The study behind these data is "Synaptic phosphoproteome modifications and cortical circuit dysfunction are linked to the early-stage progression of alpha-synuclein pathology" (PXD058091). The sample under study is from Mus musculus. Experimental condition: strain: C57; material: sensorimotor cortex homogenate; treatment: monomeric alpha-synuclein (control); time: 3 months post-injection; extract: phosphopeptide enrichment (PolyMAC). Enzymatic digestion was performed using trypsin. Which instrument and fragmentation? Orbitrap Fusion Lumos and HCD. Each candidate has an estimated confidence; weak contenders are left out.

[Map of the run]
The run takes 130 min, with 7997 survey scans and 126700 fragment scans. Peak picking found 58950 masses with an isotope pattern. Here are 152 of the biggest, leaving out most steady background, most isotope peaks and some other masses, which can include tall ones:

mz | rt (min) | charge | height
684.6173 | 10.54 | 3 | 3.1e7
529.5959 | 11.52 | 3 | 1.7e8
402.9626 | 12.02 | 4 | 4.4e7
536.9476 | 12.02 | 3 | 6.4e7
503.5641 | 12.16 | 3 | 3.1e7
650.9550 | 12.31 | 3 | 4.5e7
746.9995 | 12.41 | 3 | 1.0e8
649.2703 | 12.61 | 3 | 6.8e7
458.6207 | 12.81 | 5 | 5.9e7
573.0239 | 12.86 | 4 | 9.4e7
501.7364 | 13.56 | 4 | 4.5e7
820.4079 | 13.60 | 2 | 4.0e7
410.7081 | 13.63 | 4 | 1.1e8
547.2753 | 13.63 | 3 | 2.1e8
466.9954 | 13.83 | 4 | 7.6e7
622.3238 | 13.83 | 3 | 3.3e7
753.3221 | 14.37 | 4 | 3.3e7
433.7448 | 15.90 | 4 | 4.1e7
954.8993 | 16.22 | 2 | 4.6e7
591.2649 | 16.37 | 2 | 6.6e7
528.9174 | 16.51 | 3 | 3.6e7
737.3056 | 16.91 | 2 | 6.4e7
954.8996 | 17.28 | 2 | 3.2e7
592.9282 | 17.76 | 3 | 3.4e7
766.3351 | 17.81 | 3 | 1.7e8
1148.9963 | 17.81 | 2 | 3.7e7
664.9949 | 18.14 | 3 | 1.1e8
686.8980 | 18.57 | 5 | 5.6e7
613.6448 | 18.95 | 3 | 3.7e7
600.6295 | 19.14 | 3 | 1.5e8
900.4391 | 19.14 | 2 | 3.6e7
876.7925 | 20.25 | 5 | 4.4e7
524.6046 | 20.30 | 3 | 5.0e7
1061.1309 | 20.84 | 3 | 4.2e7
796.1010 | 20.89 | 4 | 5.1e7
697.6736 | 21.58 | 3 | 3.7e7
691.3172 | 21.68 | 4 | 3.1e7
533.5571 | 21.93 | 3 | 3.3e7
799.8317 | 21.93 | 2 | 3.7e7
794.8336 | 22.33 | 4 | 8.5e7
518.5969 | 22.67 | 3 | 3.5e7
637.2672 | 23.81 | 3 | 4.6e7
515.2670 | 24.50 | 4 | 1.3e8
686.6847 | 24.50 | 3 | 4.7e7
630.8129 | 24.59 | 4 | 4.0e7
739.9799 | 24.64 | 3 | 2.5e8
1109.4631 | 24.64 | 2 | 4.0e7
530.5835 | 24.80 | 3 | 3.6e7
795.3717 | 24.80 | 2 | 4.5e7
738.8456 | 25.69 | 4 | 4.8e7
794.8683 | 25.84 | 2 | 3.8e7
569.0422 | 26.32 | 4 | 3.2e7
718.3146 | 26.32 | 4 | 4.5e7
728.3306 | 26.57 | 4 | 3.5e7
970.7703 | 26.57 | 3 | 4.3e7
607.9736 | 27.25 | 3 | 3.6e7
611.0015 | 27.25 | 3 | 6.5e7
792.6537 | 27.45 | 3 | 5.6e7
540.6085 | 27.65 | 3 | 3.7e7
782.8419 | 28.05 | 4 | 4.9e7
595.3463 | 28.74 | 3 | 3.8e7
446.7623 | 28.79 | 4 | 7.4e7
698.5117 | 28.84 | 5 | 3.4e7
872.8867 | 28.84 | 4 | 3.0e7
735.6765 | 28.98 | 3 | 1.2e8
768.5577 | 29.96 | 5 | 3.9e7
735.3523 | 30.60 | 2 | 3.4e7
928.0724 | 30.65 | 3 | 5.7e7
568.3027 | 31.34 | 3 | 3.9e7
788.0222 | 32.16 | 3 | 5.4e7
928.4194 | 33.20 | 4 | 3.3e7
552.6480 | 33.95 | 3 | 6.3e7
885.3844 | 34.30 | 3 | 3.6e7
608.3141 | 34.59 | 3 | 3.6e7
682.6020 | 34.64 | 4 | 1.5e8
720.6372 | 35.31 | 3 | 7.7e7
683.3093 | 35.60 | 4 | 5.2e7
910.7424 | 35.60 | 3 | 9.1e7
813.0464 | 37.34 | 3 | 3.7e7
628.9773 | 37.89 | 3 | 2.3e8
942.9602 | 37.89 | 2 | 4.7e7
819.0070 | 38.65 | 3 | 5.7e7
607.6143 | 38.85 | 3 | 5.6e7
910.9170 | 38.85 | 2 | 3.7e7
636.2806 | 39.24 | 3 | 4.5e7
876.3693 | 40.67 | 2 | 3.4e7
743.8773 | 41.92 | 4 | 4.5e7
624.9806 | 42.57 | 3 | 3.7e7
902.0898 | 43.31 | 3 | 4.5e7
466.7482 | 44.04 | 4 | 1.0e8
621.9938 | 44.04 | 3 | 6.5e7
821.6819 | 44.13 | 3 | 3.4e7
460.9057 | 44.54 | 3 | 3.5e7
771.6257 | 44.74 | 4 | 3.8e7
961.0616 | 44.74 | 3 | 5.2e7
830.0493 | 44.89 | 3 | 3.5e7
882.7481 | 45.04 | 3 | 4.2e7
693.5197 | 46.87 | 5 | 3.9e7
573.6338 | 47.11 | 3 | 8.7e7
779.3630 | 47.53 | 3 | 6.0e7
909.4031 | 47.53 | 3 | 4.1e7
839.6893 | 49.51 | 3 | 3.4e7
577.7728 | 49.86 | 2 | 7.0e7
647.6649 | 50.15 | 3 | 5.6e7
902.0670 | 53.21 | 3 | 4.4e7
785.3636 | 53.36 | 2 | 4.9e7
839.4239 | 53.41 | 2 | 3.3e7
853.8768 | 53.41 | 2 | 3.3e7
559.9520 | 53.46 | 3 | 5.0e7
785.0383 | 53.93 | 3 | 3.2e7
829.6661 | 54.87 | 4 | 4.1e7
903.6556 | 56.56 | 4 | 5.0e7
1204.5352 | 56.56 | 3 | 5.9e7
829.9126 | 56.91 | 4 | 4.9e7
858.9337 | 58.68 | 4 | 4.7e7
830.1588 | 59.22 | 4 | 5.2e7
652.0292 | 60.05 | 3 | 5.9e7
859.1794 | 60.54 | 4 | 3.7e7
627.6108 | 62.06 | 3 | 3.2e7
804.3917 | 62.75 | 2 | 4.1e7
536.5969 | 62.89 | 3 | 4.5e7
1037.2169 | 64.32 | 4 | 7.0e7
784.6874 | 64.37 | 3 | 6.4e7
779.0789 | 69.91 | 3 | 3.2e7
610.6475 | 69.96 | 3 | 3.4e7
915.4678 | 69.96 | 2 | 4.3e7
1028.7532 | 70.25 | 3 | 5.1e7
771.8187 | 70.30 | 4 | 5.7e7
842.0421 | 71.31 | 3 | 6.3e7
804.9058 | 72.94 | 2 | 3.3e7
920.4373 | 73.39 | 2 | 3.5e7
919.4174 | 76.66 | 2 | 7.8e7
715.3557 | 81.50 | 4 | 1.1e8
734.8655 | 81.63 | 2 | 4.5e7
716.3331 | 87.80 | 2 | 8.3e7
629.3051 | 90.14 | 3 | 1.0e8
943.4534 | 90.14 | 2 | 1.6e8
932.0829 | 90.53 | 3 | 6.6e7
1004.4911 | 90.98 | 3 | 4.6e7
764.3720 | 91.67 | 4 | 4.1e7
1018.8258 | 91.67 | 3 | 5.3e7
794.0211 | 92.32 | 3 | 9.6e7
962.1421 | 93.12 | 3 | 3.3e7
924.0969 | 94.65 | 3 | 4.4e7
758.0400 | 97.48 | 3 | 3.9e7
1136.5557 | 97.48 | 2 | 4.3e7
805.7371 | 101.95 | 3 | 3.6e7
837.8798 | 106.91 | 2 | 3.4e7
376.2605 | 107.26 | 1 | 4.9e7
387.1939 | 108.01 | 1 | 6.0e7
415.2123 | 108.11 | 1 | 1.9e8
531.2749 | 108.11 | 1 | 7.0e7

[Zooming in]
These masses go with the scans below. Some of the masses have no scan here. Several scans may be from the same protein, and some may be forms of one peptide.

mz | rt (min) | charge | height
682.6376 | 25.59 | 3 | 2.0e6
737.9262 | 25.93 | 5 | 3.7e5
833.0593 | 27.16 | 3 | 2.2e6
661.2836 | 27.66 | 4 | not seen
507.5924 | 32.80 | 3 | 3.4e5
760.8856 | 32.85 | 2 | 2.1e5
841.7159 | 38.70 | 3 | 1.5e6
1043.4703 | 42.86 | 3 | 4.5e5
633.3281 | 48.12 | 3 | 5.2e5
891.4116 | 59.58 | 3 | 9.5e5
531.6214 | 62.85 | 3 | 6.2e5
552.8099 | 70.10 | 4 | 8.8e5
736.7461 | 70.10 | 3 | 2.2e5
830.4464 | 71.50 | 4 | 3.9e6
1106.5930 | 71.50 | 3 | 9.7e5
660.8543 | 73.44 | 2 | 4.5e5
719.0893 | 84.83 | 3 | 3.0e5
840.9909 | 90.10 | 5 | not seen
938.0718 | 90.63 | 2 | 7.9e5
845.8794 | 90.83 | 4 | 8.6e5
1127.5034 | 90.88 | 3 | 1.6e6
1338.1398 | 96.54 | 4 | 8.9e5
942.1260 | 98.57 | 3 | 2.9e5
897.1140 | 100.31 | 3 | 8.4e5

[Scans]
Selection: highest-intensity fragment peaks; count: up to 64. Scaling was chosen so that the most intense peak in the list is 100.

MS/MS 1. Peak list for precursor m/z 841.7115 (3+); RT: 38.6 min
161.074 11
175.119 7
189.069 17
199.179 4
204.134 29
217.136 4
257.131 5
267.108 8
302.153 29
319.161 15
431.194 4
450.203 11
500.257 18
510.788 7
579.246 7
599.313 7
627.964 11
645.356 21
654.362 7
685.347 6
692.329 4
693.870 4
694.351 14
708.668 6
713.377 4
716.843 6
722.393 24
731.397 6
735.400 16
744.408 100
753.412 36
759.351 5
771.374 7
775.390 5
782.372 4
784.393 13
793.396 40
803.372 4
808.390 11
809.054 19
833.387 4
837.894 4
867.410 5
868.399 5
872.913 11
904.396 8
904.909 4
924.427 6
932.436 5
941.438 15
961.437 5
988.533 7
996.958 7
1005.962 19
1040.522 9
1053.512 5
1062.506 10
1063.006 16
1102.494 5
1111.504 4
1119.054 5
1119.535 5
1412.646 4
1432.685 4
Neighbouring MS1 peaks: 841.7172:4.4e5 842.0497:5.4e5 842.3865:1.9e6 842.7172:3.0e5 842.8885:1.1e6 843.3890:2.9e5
Peptide: GMIIEHEGDRPASKT(+79.97)EIEMDGK, probability 75%; alternatively GMIIEHEGDRPAS(+79.97)KTEIEMDGK, probability 25%
Same sequence; the site is what is uncertain.
From: Sodium/calcium exchanger 1 (Q9ET74)
Marked peaks (top candidate): b3 (302.153), y2 (204.134), y18-H3PO4 2+ (1005.962), precursor-H3PO4 3+ (809.054), b2 (189.069), y19-H3PO4 2+ isotope (1063.006), y3 (319.161), y17-H3PO4 2+ (941.438), y4 (450.203), y15-H3PO4 2+ (808.390), y16-H3PO4 2+ (872.913), a2 (161.074), y19-H3PO4 2+ (1062.506), y5 (579.246), y20-H3PO4 2+ (1119.054), y19-H2O 2+ (1102.494), y10-H3PO4 (1119.535), b8 (867.410), y19 2+ (1111.504), y6 (692.329), y7-H2O (803.372)

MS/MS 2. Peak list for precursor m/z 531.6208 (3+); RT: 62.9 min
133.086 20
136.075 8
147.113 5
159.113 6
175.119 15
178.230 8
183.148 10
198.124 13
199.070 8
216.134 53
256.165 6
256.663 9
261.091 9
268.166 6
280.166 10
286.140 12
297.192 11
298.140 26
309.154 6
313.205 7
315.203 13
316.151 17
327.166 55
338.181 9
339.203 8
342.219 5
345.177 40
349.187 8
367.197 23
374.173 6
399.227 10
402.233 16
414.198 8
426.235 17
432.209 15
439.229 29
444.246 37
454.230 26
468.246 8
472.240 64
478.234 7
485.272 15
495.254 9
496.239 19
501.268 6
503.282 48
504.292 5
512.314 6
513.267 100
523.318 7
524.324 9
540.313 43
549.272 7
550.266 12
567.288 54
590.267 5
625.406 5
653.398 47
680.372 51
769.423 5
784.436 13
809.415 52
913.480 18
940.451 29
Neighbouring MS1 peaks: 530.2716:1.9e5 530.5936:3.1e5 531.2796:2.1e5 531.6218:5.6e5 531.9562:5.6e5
Peptide: SGKGPILMELQTYR, probability 99%
From: Pyruvate dehydrogenase E1 component subunit alpha, somatic form, mitochondrial (Pdha1, P35486)
Marked peaks: ELQT internal (472.240), y4 (567.288), y6 (809.415), y5 (680.372), b7 (653.398), b6 (540.313), y7 (940.451), y3 (439.229), b9 (913.480), y1 (175.119), b8 (784.436), y4-NH3 (550.266), y2 (338.181), immonium Y (136.075), y4-H2O (549.272), LME internal (374.173), GPI internal (268.166), a7 (625.406)

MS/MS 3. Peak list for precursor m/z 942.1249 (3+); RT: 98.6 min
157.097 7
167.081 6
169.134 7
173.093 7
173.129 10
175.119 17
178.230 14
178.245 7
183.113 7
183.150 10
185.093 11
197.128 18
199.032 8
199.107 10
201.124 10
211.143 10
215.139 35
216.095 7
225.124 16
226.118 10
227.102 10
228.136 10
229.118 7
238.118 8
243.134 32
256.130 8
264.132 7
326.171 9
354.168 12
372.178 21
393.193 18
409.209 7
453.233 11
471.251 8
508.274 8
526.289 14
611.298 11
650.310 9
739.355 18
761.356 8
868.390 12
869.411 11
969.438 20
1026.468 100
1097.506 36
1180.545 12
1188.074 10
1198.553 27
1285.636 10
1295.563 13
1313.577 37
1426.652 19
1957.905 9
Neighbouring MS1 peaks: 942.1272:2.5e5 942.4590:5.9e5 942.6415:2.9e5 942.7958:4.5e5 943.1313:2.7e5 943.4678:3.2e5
Peptide: EIEVDSSPSVLEILDTAGTEQFASMR, probability 99%
From: Ras-related protein Rap-2b (Rap2b, P61226) (or a close relative)
Marked peaks: y9 (1026.468), y12 (1313.577), y10 (1097.506), a2 (215.139), b2 (243.134), y11 (1198.553), b3 (372.178), y8 (969.438), y13 (1426.652), y3 (393.193), y6 (739.355), y1 (175.119), b2-H2O (225.124), PSVLE internal (526.289), y12-H2O (1295.563), y7 (868.390), b3-H2O (354.168), y11-H2O (1180.545), y5 (611.298), b4-H2O (453.233), SP internal (185.093), b12 (1285.636), EV-CO internal (201.124), b4 (471.251), TA internal (173.093), EV internal (229.118), SP-CO internal (157.097), SP-H2O internal (167.081)

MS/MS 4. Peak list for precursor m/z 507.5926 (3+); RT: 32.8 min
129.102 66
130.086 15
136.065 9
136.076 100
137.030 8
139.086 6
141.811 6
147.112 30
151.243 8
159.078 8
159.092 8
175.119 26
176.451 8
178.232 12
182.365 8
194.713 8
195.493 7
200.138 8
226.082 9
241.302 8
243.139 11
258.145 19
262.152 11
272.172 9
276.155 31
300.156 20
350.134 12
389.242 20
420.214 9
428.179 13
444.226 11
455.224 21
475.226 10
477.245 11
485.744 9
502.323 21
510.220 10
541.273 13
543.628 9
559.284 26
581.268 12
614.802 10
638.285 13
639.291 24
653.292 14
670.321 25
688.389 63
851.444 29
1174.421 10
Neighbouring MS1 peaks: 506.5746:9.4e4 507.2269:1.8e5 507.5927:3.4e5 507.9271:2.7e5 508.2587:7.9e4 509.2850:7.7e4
Peptide: KNPDSQYGELIEK, probability 99%
From: UMP-CMP kinase (Cmpk1, Q9DBP5)
Marked peaks: immonium Y (136.076), y1-H2O (129.102), y6 (688.389), y2 (276.155), y1 (147.112), y7 (851.444), b6 (670.321), y4 (502.323), b4 (455.224), y3 (389.242), GEL internal (300.156), y2-H2O (258.145), y1-NH3 (130.086), b6-NH3 (653.292), PDSQ internal (428.179), YGE internal (350.134), b9 2+ (510.220), b11-NH3 2+ (614.802)

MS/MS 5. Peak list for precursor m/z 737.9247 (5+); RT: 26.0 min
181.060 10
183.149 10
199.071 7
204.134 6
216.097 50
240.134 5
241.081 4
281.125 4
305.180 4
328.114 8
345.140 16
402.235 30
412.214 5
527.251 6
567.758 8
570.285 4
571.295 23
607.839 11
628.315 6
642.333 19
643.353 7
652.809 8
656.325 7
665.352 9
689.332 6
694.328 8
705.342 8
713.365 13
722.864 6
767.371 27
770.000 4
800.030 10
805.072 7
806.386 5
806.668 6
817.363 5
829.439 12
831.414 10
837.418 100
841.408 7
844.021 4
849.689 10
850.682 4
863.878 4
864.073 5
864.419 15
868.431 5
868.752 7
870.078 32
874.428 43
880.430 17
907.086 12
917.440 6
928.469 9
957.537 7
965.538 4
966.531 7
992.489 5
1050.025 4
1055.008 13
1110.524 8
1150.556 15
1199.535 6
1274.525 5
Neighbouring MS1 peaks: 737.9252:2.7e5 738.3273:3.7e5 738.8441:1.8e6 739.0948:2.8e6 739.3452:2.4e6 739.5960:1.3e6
Peptide: YGLHEHRDGS(+79.97)PTDRSWGSGGGQEPGGSQAAGGGQPR, probability 55%
From: RELT-like protein 2 (Rell2, Q8BRJ3), if the peptide is right
Marked peaks: y6 (571.295), y7 (642.333), y8 (713.365), b23 3+ (849.689), y10 (928.469), b10-H3PO4 2+ (567.758), b22 3+ (806.668), y13 2+ (570.285)

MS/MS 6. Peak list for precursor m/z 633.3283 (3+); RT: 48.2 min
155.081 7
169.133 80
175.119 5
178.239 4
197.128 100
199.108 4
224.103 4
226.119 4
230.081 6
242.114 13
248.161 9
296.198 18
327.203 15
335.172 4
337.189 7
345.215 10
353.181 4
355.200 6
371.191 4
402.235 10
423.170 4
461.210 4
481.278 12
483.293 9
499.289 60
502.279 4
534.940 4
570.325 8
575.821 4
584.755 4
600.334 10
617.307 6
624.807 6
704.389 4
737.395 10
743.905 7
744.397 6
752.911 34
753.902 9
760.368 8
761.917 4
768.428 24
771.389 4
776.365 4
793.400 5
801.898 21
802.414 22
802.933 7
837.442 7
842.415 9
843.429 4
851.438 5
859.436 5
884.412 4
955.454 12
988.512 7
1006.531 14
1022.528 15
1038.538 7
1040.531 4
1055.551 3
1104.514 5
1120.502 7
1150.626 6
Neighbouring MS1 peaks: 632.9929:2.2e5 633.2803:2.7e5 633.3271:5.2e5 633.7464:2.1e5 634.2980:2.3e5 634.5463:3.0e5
Peptide: PVVPGSLKGQS(+79.97)PTAPGPTK, probability 99%
From: Microtubule-associated protein 6 (Map6, Q7TSJ2)
Marked peaks: b2 (197.128), a2 (169.133), y5 (499.289), y16-H3PO4 2+ (752.911), y8 (768.428), y16 2+ (801.898), b3 (296.198), y11-H3PO4 (1022.528), y3-H2O (327.203), PGS internal (242.114), y5-H2O (481.278), y4 (402.235), y3 (345.215), PGSLK internal (483.293), y2 (248.161), y6 (570.325), PG internal (155.081), y11 (1120.502), y9-H3PO4 (837.442), y12-H3PO4 (1150.626), PGSL internal (355.200), y12 2+ (624.807), y17 2+ (851.438), y16-NH3 2+ (793.400), PT internal (199.108), PGS-H2O internal (224.103), y15-H3PO4 2+ (704.389), APG internal (226.119), PGPT internal (353.181), y12-H3PO4 2+ (575.821)

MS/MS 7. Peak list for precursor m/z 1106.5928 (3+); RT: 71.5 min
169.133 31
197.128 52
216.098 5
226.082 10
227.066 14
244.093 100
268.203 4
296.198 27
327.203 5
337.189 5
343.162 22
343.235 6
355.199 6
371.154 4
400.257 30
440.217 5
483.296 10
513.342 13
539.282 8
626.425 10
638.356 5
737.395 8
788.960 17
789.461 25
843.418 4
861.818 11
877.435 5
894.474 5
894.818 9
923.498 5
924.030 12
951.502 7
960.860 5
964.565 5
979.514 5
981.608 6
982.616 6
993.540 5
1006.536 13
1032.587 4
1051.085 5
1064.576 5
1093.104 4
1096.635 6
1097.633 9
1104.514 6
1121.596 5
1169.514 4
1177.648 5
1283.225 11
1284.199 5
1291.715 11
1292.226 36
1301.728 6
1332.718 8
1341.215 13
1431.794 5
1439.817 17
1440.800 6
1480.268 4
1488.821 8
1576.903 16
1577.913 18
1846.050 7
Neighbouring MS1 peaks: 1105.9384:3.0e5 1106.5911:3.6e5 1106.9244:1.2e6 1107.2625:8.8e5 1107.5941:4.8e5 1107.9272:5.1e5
Peptide: DQVPVVPGSLKGQS(+79.97)PTAPGPTKDQGAVLLGPVK, probability 80%; alternatively DQVPVVPGS(+79.97)LKGQSPTAPGPTKDQGAVLLGPVK, probability 10%
Same sequence; the site is what is uncertain.
From: Microtubule-associated protein 6 (Map6, Q7TSJ2)
Marked peaks (top candidate): b2 (244.093), VP internal (197.128), VP-CO internal (169.133), y4 (400.257), VPV internal (296.198), y16 2+ isotope (789.461), b3 (343.162), y16 isotope (1577.913), y16 2+ (788.960), y16 (1576.903), b2-NH3 (227.066), y5 (513.342), y27-H3PO4 2+ (1291.715), b2-H2O (226.082), y6 (626.425), PGSLK internal (483.296), b5 (539.282), y19 (1846.050), y3 (343.235), y10 isotope (982.616), y10 (981.608), PGSL internal (355.199), y11 (1096.635), b4 (440.217), b12 (1177.648), PTK internal (327.203), a2 (216.098), b6 (638.356)

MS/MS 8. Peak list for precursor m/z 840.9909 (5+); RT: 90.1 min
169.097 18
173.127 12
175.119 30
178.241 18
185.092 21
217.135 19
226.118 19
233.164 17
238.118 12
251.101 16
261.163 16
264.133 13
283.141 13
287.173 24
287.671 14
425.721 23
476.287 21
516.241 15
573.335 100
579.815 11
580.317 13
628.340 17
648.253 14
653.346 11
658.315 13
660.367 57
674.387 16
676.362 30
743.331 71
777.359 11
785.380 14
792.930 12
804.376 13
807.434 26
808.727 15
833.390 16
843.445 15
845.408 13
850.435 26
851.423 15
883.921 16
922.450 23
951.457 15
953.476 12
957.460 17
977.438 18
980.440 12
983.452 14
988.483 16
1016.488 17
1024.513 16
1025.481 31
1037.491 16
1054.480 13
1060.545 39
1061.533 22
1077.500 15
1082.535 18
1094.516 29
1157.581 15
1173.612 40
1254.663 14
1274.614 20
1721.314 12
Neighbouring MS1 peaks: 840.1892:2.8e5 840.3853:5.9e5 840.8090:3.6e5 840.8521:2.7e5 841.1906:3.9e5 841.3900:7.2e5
Peptide: VKEFGISPSDIPFSQGGGSRPDLS(+79.97)PSYDYDDFSPSITR, probability 40%; alternatively VKEFGISPSDIPFS(+79.97)QGGGSRPDLSPSYDYDDFSPSITR, probability 10%; alternatively VKEFGISPSDIPFSQGGGSRPDLSPSY(+79.97)DYDDFSPSITR, probability 10%; alternatively VKEFGISPSDIPFSQGGGSRPDLSPS(+79.97)YDYDDFSPSITR, probability 10%
Same sequence; the site is what is uncertain.
From: Isoform 1 of Kinesin-like protein KIF2A (Kif2a, P28740-1), if the peptide is right
Marked peaks (top candidate): y5 (573.335), y6 (660.367), b11 (1173.612), y1 (175.119), y7 (807.434), y5 2+ (287.173), y4 (476.287), y9 (1037.491), b6 (674.387), y17-H3PO4 2+ (980.440)

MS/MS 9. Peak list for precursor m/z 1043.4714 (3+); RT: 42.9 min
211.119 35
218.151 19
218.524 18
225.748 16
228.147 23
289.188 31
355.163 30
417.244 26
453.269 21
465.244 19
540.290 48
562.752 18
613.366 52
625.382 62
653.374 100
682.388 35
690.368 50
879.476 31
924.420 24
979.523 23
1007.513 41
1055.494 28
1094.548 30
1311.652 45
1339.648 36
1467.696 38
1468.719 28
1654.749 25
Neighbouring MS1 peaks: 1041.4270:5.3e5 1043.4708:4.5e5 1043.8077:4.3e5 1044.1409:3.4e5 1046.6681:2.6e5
Peptide: ARPSQLPEQSSSAQQNGSVS(+79.97)DIS(+79.97)PVQAAK isolated at M+1, probability 35%; alternatively ARPSQLPEQSSSAQQNGS(+79.97)VSDIS(+79.97)PVQAAK isolated at M+1, probability 30%; alternatively ARPSQLPEQSSSAQQN(+0.98)GS(+79.97)VS(+79.97)DISPVQAAK, probability 15%
From: Isoform 1 of Kinesin-like protein KIF2A (Kif2a, P28740-1) (or a close relative), if the peptide is right
Marked peaks (top candidate): b6 (653.374), a6 (625.382), y6 (613.366), b5 (540.290), b9 (1007.513), b14 (1467.696), b13 (1339.648), b2-NH3 (211.119), y7-H3PO4 (682.388), b8 (879.476), y3 (289.188), PEQ internal (355.163), b10 (1094.548), y4 (417.244), b2 (228.147), y2 (218.151)

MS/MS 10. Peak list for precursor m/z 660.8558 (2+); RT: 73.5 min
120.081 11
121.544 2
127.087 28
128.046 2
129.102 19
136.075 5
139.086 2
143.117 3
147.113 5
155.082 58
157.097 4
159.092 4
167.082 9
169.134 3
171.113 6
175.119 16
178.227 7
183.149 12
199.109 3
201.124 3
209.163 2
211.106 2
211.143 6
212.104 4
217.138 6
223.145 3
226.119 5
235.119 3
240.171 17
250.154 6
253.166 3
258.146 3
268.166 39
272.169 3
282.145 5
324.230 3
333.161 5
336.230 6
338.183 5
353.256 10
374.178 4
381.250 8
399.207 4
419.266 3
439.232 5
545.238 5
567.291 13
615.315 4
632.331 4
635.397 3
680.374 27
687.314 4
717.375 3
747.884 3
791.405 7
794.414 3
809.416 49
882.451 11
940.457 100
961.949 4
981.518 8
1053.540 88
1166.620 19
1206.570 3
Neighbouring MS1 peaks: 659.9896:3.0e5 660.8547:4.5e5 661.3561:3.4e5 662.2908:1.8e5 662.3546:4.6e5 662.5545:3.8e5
Relative to scan 2, the neutral mass is about 272.14 Da lighter. Shared peaks include that scan's y1, y2, y3, y4, y5, y6 and y7. Shifted by that mass: that scan's b6 to 268.166 (b3 here), b7 to 381.250 (b4 here).
Peptide: GPILMELQTYR, probability 99%
From: Pyruvate dehydrogenase E1 component subunit alpha, somatic form, mitochondrial (Pdha1, P35486)
Marked peaks: y7 (940.457), y8 (1053.540), b2 (155.082), y6 (809.416), b3 (268.166), a2 (127.087), y5 (680.374), y9 (1166.620), a3 (240.171), y1 (175.119), y4 (567.291), PI-CO internal (183.149), a4 (353.256), b4 (381.250), y6-H2O (791.405), PI internal (211.143), b3-H2O (250.154), y2 (338.183), immonium Y (136.075), y3 (439.232), LME internal (374.178), PIL internal (324.230)

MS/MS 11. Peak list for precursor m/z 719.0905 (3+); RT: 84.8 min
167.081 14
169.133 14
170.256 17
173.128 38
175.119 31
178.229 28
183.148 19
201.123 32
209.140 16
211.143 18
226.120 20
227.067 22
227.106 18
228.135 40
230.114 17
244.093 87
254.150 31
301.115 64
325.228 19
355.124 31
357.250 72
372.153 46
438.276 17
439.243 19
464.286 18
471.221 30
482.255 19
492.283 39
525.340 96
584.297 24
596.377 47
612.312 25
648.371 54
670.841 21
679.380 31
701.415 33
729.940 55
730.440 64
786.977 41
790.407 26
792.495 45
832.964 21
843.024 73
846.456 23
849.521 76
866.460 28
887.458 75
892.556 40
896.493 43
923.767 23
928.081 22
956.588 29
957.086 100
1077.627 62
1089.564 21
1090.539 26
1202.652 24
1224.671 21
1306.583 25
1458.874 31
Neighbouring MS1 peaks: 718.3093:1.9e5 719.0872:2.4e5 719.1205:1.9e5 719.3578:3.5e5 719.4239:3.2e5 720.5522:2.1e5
Peptide: DQGAVLLGPVKDLGPVAPAPIK, probability 99%
From: Microtubule-associated protein 6 (Map6, Q7TSJ2)
Marked peaks: y5 (525.340), b2 (244.093), y9 (849.521), y17 2+ (843.024), y3 (357.250), b3 (301.115), y15 2+ isotope (730.440), y11 (1077.627), y15 2+ (729.940), y6 (596.377), b4 (372.153), y8 (792.495), y18 2+ (892.556), GAV internal (228.135), b7-H2O (679.380), y15 (1458.874), GPV internal (254.150), b4-NH3 (355.124), b5 (471.221), y20 2+ (956.588), b6 (584.297), b2-NH3 (227.067), y19 2+ (928.081), PI-CO internal (183.148), PI internal (211.143)

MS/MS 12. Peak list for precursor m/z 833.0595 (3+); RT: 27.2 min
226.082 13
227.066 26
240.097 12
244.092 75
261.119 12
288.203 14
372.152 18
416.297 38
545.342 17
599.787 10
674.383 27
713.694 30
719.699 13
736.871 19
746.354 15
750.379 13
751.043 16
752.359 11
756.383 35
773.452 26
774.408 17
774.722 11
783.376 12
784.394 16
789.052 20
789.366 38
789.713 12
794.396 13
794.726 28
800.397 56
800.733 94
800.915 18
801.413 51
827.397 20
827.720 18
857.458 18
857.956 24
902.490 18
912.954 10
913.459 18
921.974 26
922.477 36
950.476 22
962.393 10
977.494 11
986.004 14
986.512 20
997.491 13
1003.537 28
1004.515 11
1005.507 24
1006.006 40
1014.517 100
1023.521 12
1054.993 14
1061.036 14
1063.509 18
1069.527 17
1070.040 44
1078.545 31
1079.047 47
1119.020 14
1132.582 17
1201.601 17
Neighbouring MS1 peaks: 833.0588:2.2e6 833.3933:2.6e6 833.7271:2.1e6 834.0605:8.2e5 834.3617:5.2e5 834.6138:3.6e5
Peptide: DQQEQNRNGKTDTNNPGPEINK, probability 60%
From: Probable helicase with zinc finger domain (Helz, Q6DFV5), if the peptide is right
Marked peaks: b2 (244.092), b2-NH3 (227.066), precursor-NH3 3+ (827.397), b3 (372.152), y19 2+ (1063.509), b20 2+ (1119.020), y19-NH3 2+ (1054.993), b2-H2O (226.082), b10 2+ (599.787)

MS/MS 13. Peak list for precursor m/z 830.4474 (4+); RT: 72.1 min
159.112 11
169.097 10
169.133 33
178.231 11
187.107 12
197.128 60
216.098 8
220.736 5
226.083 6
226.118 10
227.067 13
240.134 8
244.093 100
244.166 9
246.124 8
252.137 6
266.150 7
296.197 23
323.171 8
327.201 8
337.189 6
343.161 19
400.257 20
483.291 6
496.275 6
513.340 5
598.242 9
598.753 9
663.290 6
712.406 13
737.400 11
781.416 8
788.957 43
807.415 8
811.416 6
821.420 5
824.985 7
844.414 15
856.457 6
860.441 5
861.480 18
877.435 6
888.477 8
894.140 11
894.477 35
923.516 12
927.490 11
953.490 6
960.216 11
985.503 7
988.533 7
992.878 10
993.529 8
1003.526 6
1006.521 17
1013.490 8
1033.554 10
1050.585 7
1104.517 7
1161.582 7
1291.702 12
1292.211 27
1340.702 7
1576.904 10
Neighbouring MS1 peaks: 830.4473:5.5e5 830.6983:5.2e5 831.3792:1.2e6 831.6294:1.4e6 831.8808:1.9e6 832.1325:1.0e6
Peptide: DQVPVVPGSLKGQS(+79.97)PTAPGPTKDQGAVLLGPVK isolated at M+1, probability 80%; alternatively DQVPVVPGS(+79.97)LKGQSPTAPGPTKDQGAVLLGPVK isolated at M+1, probability 5%
Same sequence; the site is what is uncertain.
From: Microtubule-associated protein 6 (Map6, Q7TSJ2)
Marked peaks (top candidate): b2 (244.093), y16 2+ (788.957), y27 3+ isotope (894.477), VPV internal (296.197), y4 (400.257), b3 (343.161), b2-NH3 (227.067), y27 3+ (894.140), y16 (1576.904), APG internal (226.118), PTK internal (327.201), a2 (216.098), APGP internal (323.171), y27 2+ (1340.702), y22-H3PO4 2+ (1050.585), PGP internal (252.137), b2-H2O (226.083), PGSLK internal (483.291), y5 (513.340)

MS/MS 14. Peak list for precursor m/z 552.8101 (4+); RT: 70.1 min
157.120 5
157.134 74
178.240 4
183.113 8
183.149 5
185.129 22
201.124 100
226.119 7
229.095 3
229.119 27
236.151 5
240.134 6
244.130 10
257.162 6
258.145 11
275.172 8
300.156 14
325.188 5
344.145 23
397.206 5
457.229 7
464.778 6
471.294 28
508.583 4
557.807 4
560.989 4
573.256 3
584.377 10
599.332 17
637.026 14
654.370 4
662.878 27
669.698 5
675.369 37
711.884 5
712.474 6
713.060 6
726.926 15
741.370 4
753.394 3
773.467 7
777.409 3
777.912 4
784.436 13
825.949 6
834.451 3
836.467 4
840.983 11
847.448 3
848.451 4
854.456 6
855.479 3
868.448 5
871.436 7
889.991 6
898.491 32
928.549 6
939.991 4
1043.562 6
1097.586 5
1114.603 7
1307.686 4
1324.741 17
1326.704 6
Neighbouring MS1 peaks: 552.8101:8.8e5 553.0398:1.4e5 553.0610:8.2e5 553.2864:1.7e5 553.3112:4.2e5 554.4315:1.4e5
Peptide: ALDIDLDKPLADSEKLPVQK, probability 99%
From: AP-3 complex subunit delta-1 (Ap3d1, O54774)
Marked peaks: LD-CO internal (201.124), a2 (157.134), y18 3+ (675.369), y16 2+ (898.491), y4 (471.294), y12 2+ (662.878), LD internal (229.119), DID internal (344.145), b2 (185.129), y12 (1324.741), y16 3+ (599.332), y13 2+ (726.926), y17 3+ (637.026), b3 (300.156), y14 2+ (784.436), y15 2+ (840.983), y2-NH3 (258.145), DK internal (244.130), y5 (584.377), y2 (275.172), y10 (1114.603), LDID internal (457.229), y19 3+ (713.060), y9 (1043.562), y2-H2O (257.162), y8 2+ (464.778), y16-NH3 2+ (889.991), y8 (928.549), y6 (712.474), PVQ internal (325.188), PLAD internal (397.206), y10-NH3 (1097.586), y4 2+ (236.151), y15 3+ (560.989), y10 2+ (557.807), y12-NH3 2+ (654.370)

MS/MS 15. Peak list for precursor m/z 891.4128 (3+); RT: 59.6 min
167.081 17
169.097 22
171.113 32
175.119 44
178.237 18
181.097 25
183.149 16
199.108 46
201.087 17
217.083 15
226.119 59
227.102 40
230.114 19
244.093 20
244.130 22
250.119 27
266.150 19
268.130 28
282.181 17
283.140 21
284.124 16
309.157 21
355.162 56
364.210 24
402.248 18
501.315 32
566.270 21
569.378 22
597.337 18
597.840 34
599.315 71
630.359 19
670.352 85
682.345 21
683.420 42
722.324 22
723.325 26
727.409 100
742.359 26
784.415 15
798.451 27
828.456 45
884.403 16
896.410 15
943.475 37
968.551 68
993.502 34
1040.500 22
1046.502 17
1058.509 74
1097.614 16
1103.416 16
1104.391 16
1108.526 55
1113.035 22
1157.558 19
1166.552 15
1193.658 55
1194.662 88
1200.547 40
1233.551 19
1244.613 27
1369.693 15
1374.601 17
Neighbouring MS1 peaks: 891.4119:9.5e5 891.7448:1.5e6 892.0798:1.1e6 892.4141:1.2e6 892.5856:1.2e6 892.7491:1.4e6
Peptide: TQAQHSS(+79.97)PGEMASSPQGLDNPALLR, probability 65%; alternatively TQAQHS(+79.97)SPGEMASSPQGLDNPALLR, probability 25%
Same sequence; the site is what is uncertain.
From: Protein DDI1 homolog 2 (Ddi2, A2ADY9)
Marked peaks (top candidate): y9 (968.551), y11 (1193.658), y1 (175.119), y6 (683.420), y7 (798.451), y5 (569.378), b7-H3PO4 (722.324), b5 (566.270), b3-H2O (283.140), b2 (230.114), y11 2+ (597.337), PAL internal (282.181), b10 (1103.416), b3-NH3 (284.124)

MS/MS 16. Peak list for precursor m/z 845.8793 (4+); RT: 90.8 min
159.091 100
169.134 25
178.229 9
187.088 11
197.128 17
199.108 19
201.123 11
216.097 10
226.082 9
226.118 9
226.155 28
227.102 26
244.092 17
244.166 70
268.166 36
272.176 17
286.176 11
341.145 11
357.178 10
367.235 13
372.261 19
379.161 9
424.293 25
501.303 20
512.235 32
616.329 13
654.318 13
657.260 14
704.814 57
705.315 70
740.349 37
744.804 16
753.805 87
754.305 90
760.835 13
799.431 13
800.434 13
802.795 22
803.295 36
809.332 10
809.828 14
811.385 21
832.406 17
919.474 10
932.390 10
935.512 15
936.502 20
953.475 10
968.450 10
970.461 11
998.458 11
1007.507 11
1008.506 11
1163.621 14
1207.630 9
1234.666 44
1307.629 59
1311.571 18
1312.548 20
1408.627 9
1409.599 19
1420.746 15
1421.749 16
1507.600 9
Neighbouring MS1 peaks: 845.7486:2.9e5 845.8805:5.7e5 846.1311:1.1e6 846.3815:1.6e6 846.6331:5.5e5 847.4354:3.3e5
Peptide: KVPVPEGLDLDAWINEPPS(+79.97)DS(+79.97)ESEDEKPK, probability 85%
From: AP-3 complex subunit delta-1 (Ap3d1, O54774)
Marked peaks: immonium W (159.091), y13-H3PO4 2+ isotope (754.305), y13-H3PO4 2+ (753.805), y2 (244.166), b12 (1234.666), y13 2+ isotope (803.295), PEGLD internal (512.235), y2-H2O (226.155), b4 (424.293), y13 2+ (802.795), y4 (501.303), y3 (372.261), y7 (832.406), b13 isotope (1421.749), b13 (1420.746), b9 (935.512), b11 (1163.621), y5 (616.329), NEP internal (341.145), INE internal (357.178)

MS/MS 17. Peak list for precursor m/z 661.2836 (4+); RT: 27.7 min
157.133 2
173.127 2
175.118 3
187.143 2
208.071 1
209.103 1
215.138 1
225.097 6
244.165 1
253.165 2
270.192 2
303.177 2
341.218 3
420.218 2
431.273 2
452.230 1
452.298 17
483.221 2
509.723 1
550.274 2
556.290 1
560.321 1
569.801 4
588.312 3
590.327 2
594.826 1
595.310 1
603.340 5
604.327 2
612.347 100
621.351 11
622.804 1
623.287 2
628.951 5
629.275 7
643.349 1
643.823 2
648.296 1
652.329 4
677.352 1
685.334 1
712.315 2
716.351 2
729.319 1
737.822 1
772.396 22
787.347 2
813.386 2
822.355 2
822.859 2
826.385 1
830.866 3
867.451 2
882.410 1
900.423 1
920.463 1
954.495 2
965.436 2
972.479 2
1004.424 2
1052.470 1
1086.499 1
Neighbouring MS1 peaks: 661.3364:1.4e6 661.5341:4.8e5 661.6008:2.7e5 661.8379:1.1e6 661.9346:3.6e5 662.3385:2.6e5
Peptide: AIAHYEQSADYYKGEES(+79.97)NSSANK, probability 30%; alternatively AIAHYEQSADYYKGEESNSS(+79.97)ANK, probability 30%; alternatively AIAHYEQSADYYKGEESNS(+79.97)SANK, probability 25%
Same sequence; the site is what is uncertain.
From: Alpha-soluble NSF attachment protein (Napa, Q9DB05) (or a close relative)
Marked peaks (top candidate): y10-H3PO4 (1004.424), y14-H3PO4 2+ (787.347), y15-H3PO4 2+ (822.859), a2 (157.133), b7 (813.386), b6 (685.334), b5 (556.290), y12-H3PO4 2+ (648.296), b8-H2O (882.410), b8 (900.423), b10 (1086.499)

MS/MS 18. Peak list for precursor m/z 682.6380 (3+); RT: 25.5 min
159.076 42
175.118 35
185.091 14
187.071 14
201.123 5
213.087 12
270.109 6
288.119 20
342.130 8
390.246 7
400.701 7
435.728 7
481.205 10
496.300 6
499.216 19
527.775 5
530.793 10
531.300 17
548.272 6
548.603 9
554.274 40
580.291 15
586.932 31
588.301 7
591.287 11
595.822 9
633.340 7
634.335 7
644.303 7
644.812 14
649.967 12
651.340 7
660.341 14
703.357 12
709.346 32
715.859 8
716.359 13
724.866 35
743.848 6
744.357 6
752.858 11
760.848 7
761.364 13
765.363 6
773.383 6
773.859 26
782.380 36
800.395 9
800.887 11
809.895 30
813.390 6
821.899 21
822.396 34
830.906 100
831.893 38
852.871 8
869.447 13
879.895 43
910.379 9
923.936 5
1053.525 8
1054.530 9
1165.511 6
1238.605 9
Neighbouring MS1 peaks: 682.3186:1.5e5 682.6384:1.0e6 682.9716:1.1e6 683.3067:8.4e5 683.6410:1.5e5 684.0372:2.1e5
Peptide: TGEPDEEEGTFRSS(+79.97)IRR, probability 40%; alternatively TGEPDEEEGTFRS(+79.97)SIRR, probability 40%; alternatively TGEPDEEEGT(+79.97)FRSSIRR, probability 15%
Same sequence; the site is what is uncertain.
From: Phospholemman (Fxyd1, Q9Z239)
Marked peaks (top candidate): y14-H3PO4 2+ (830.906), y14 2+ (879.895), b2 (159.076), y13-H3PO4 2+ (782.380), y1 (175.118), y12-H3PO4 2+ (724.866), y14 3+ (586.932), y12 2+ (773.859), b3 (288.119), y9-H3PO4 2+ (531.300), y9 2+ (580.291), GE internal (187.071), y11-H3PO4 2+ (660.341), PD-CO internal (185.091), y10 2+ (644.812), PD internal (213.087), y10-H3PO4 2+ (595.822), EPD internal (342.130), b3-H2O (270.109), y16-H3PO4 2+ (923.936)

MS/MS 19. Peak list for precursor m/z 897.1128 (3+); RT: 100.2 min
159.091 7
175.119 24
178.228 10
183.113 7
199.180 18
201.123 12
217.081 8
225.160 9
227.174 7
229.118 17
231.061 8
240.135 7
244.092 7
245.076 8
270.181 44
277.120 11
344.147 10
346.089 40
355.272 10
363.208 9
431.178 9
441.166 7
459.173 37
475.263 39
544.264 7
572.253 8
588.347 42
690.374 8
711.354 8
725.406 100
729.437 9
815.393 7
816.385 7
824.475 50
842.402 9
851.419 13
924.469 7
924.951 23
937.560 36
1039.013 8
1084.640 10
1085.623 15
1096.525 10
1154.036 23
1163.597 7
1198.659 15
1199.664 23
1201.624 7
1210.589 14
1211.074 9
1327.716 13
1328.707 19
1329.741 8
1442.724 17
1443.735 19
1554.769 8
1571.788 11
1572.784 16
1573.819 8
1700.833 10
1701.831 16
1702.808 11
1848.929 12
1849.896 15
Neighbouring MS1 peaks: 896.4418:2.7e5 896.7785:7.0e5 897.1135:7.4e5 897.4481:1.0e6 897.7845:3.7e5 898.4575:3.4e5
Peptide: VGIIDDDIFEEDEN(+0.98)FLVHLSNVR, probability 90%
From: Sodium/calcium exchanger 1 (Q9ET74)
Marked peaks: y6 (725.406), y7 (824.475), b3 (270.181), y5 (588.347), DDD internal (346.089), y4 (475.263), IDDD internal (459.173), y8 (937.560), y1 (175.119), y15 2+ (924.951), y19 2+ (1154.036), y10 (1199.664), y12 (1443.735), y11 (1328.707), y14 (1701.831), y13 (1572.784), y20 2+ (1210.589), y14 2+ (851.419), LS internal (201.123), y15 (1848.929), FE internal (277.120), y9 (1084.640), IDD internal (344.147), y18 2+ (1096.525), y6 2+ (363.208), y14-H2O 2+ (842.402), y17 2+ (1039.013), y13-H2O (1554.769), LS-H2O internal (183.113)

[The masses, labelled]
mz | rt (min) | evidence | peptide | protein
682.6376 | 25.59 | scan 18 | TGEPDEEEGTFRSS(+79.97)IRR (site uncertain) | Fxyd1
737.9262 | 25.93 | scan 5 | YGLHEHRDGS(+79.97)PTDRSWGSGGGQEPGGSQAAGGGQPR (uncertain) | Rell2, if the peptide is right
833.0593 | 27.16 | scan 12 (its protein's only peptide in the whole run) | DQQEQNRNGKTDTNNPGPEINK (uncertain) | Helz, if the peptide is right (rests on one peptide)
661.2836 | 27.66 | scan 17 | AIAHYEQSADYYKGEES(+79.97)NSSANK (site uncertain) | Napa (or a close relative)
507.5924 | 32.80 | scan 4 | KNPDSQYGELIEK | Cmpk1
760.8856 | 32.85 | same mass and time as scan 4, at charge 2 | KNPDSQYGELIEK | Cmpk1
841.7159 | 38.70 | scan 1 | GMIIEHEGDRPASKT(+79.97)EIEMDGK (site uncertain) | Sodium/calcium exchanger 1 (Q9ET74)
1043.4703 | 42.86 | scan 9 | ARPSQLPEQSSSAQQNGSVS(+79.97)DIS(+79.97)PVQAAK isolated at M+1 (only a guess) | Kif2a (or a close relative), if the peptide is right
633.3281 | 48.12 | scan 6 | PVVPGSLKGQS(+79.97)PTAPGPTK | Map6
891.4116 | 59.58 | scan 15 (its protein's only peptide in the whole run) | TQAQHSS(+79.97)PGEMASSPQGLDNPALLR (site uncertain) | Ddi2 (rests on one peptide)
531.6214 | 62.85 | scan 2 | SGKGPILMELQTYR | Pdha1
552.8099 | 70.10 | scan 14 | ALDIDLDKPLADSEKLPVQK | Ap3d1
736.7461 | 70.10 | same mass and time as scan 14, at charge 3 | ALDIDLDKPLADSEKLPVQK | Ap3d1
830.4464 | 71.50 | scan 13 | DQVPVVPGSLKGQS(+79.97)PTAPGPTKDQGAVLLGPVK isolated at M+1 (site uncertain) | Map6
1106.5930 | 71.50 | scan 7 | DQVPVVPGSLKGQS(+79.97)PTAPGPTKDQGAVLLGPVK (site uncertain) | Map6
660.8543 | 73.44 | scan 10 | GPILMELQTYR | Pdha1
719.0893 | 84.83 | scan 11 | DQGAVLLGPVKDLGPVAPAPIK | Map6
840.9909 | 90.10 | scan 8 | VKEFGISPSDIPFSQGGGSRPDLS(+79.97)PSYDYDDFSPSITR (only a guess) | Kif2a, if the peptide is right
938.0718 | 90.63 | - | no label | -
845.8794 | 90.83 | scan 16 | KVPVPEGLDLDAWINEPPS(+79.97)DS(+79.97)ESEDEKPK | Ap3d1
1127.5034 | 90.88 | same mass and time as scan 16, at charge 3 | KVPVPEGLDLDAWINEPPS(+79.97)DS(+79.97)ESEDEKPK | Ap3d1
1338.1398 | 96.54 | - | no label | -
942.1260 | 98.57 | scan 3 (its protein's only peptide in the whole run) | EIEVDSSPSVLEILDTAGTEQFASMR | Rap2b (or a close relative) (rests on one peptide)
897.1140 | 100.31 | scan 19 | VGIIDDDIFEEDEN(+0.98)FLVHLSNVR | Sodium/calcium exchanger 1 (Q9ET74)

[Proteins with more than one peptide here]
- Scans 1 and 19: 2 peptides of Sodium/calcium exchanger 1 (Q9ET74). These scans cover residues 270-291 and 474-496 of its 600 residues.
- Scans 2 and 10: 2 peptides of Pyruvate dehydrogenase E1 component subunit alpha, somatic form, mitochondrial (Pdha1, P35486). These scans cover residues 275-288 of its 390 residues.
- Scans 6, 7, 11 and 13: 3 peptides of Microtubule-associated protein 6 (Map6, Q7TSJ2). These scans cover residues 619-662 of its 906 residues.
- Scans 14 and 16: 2 peptides of AP-3 complex subunit delta-1 (Ap3d1, O54774). These scans cover residues 614-642 and 797-816 of its 1199 residues.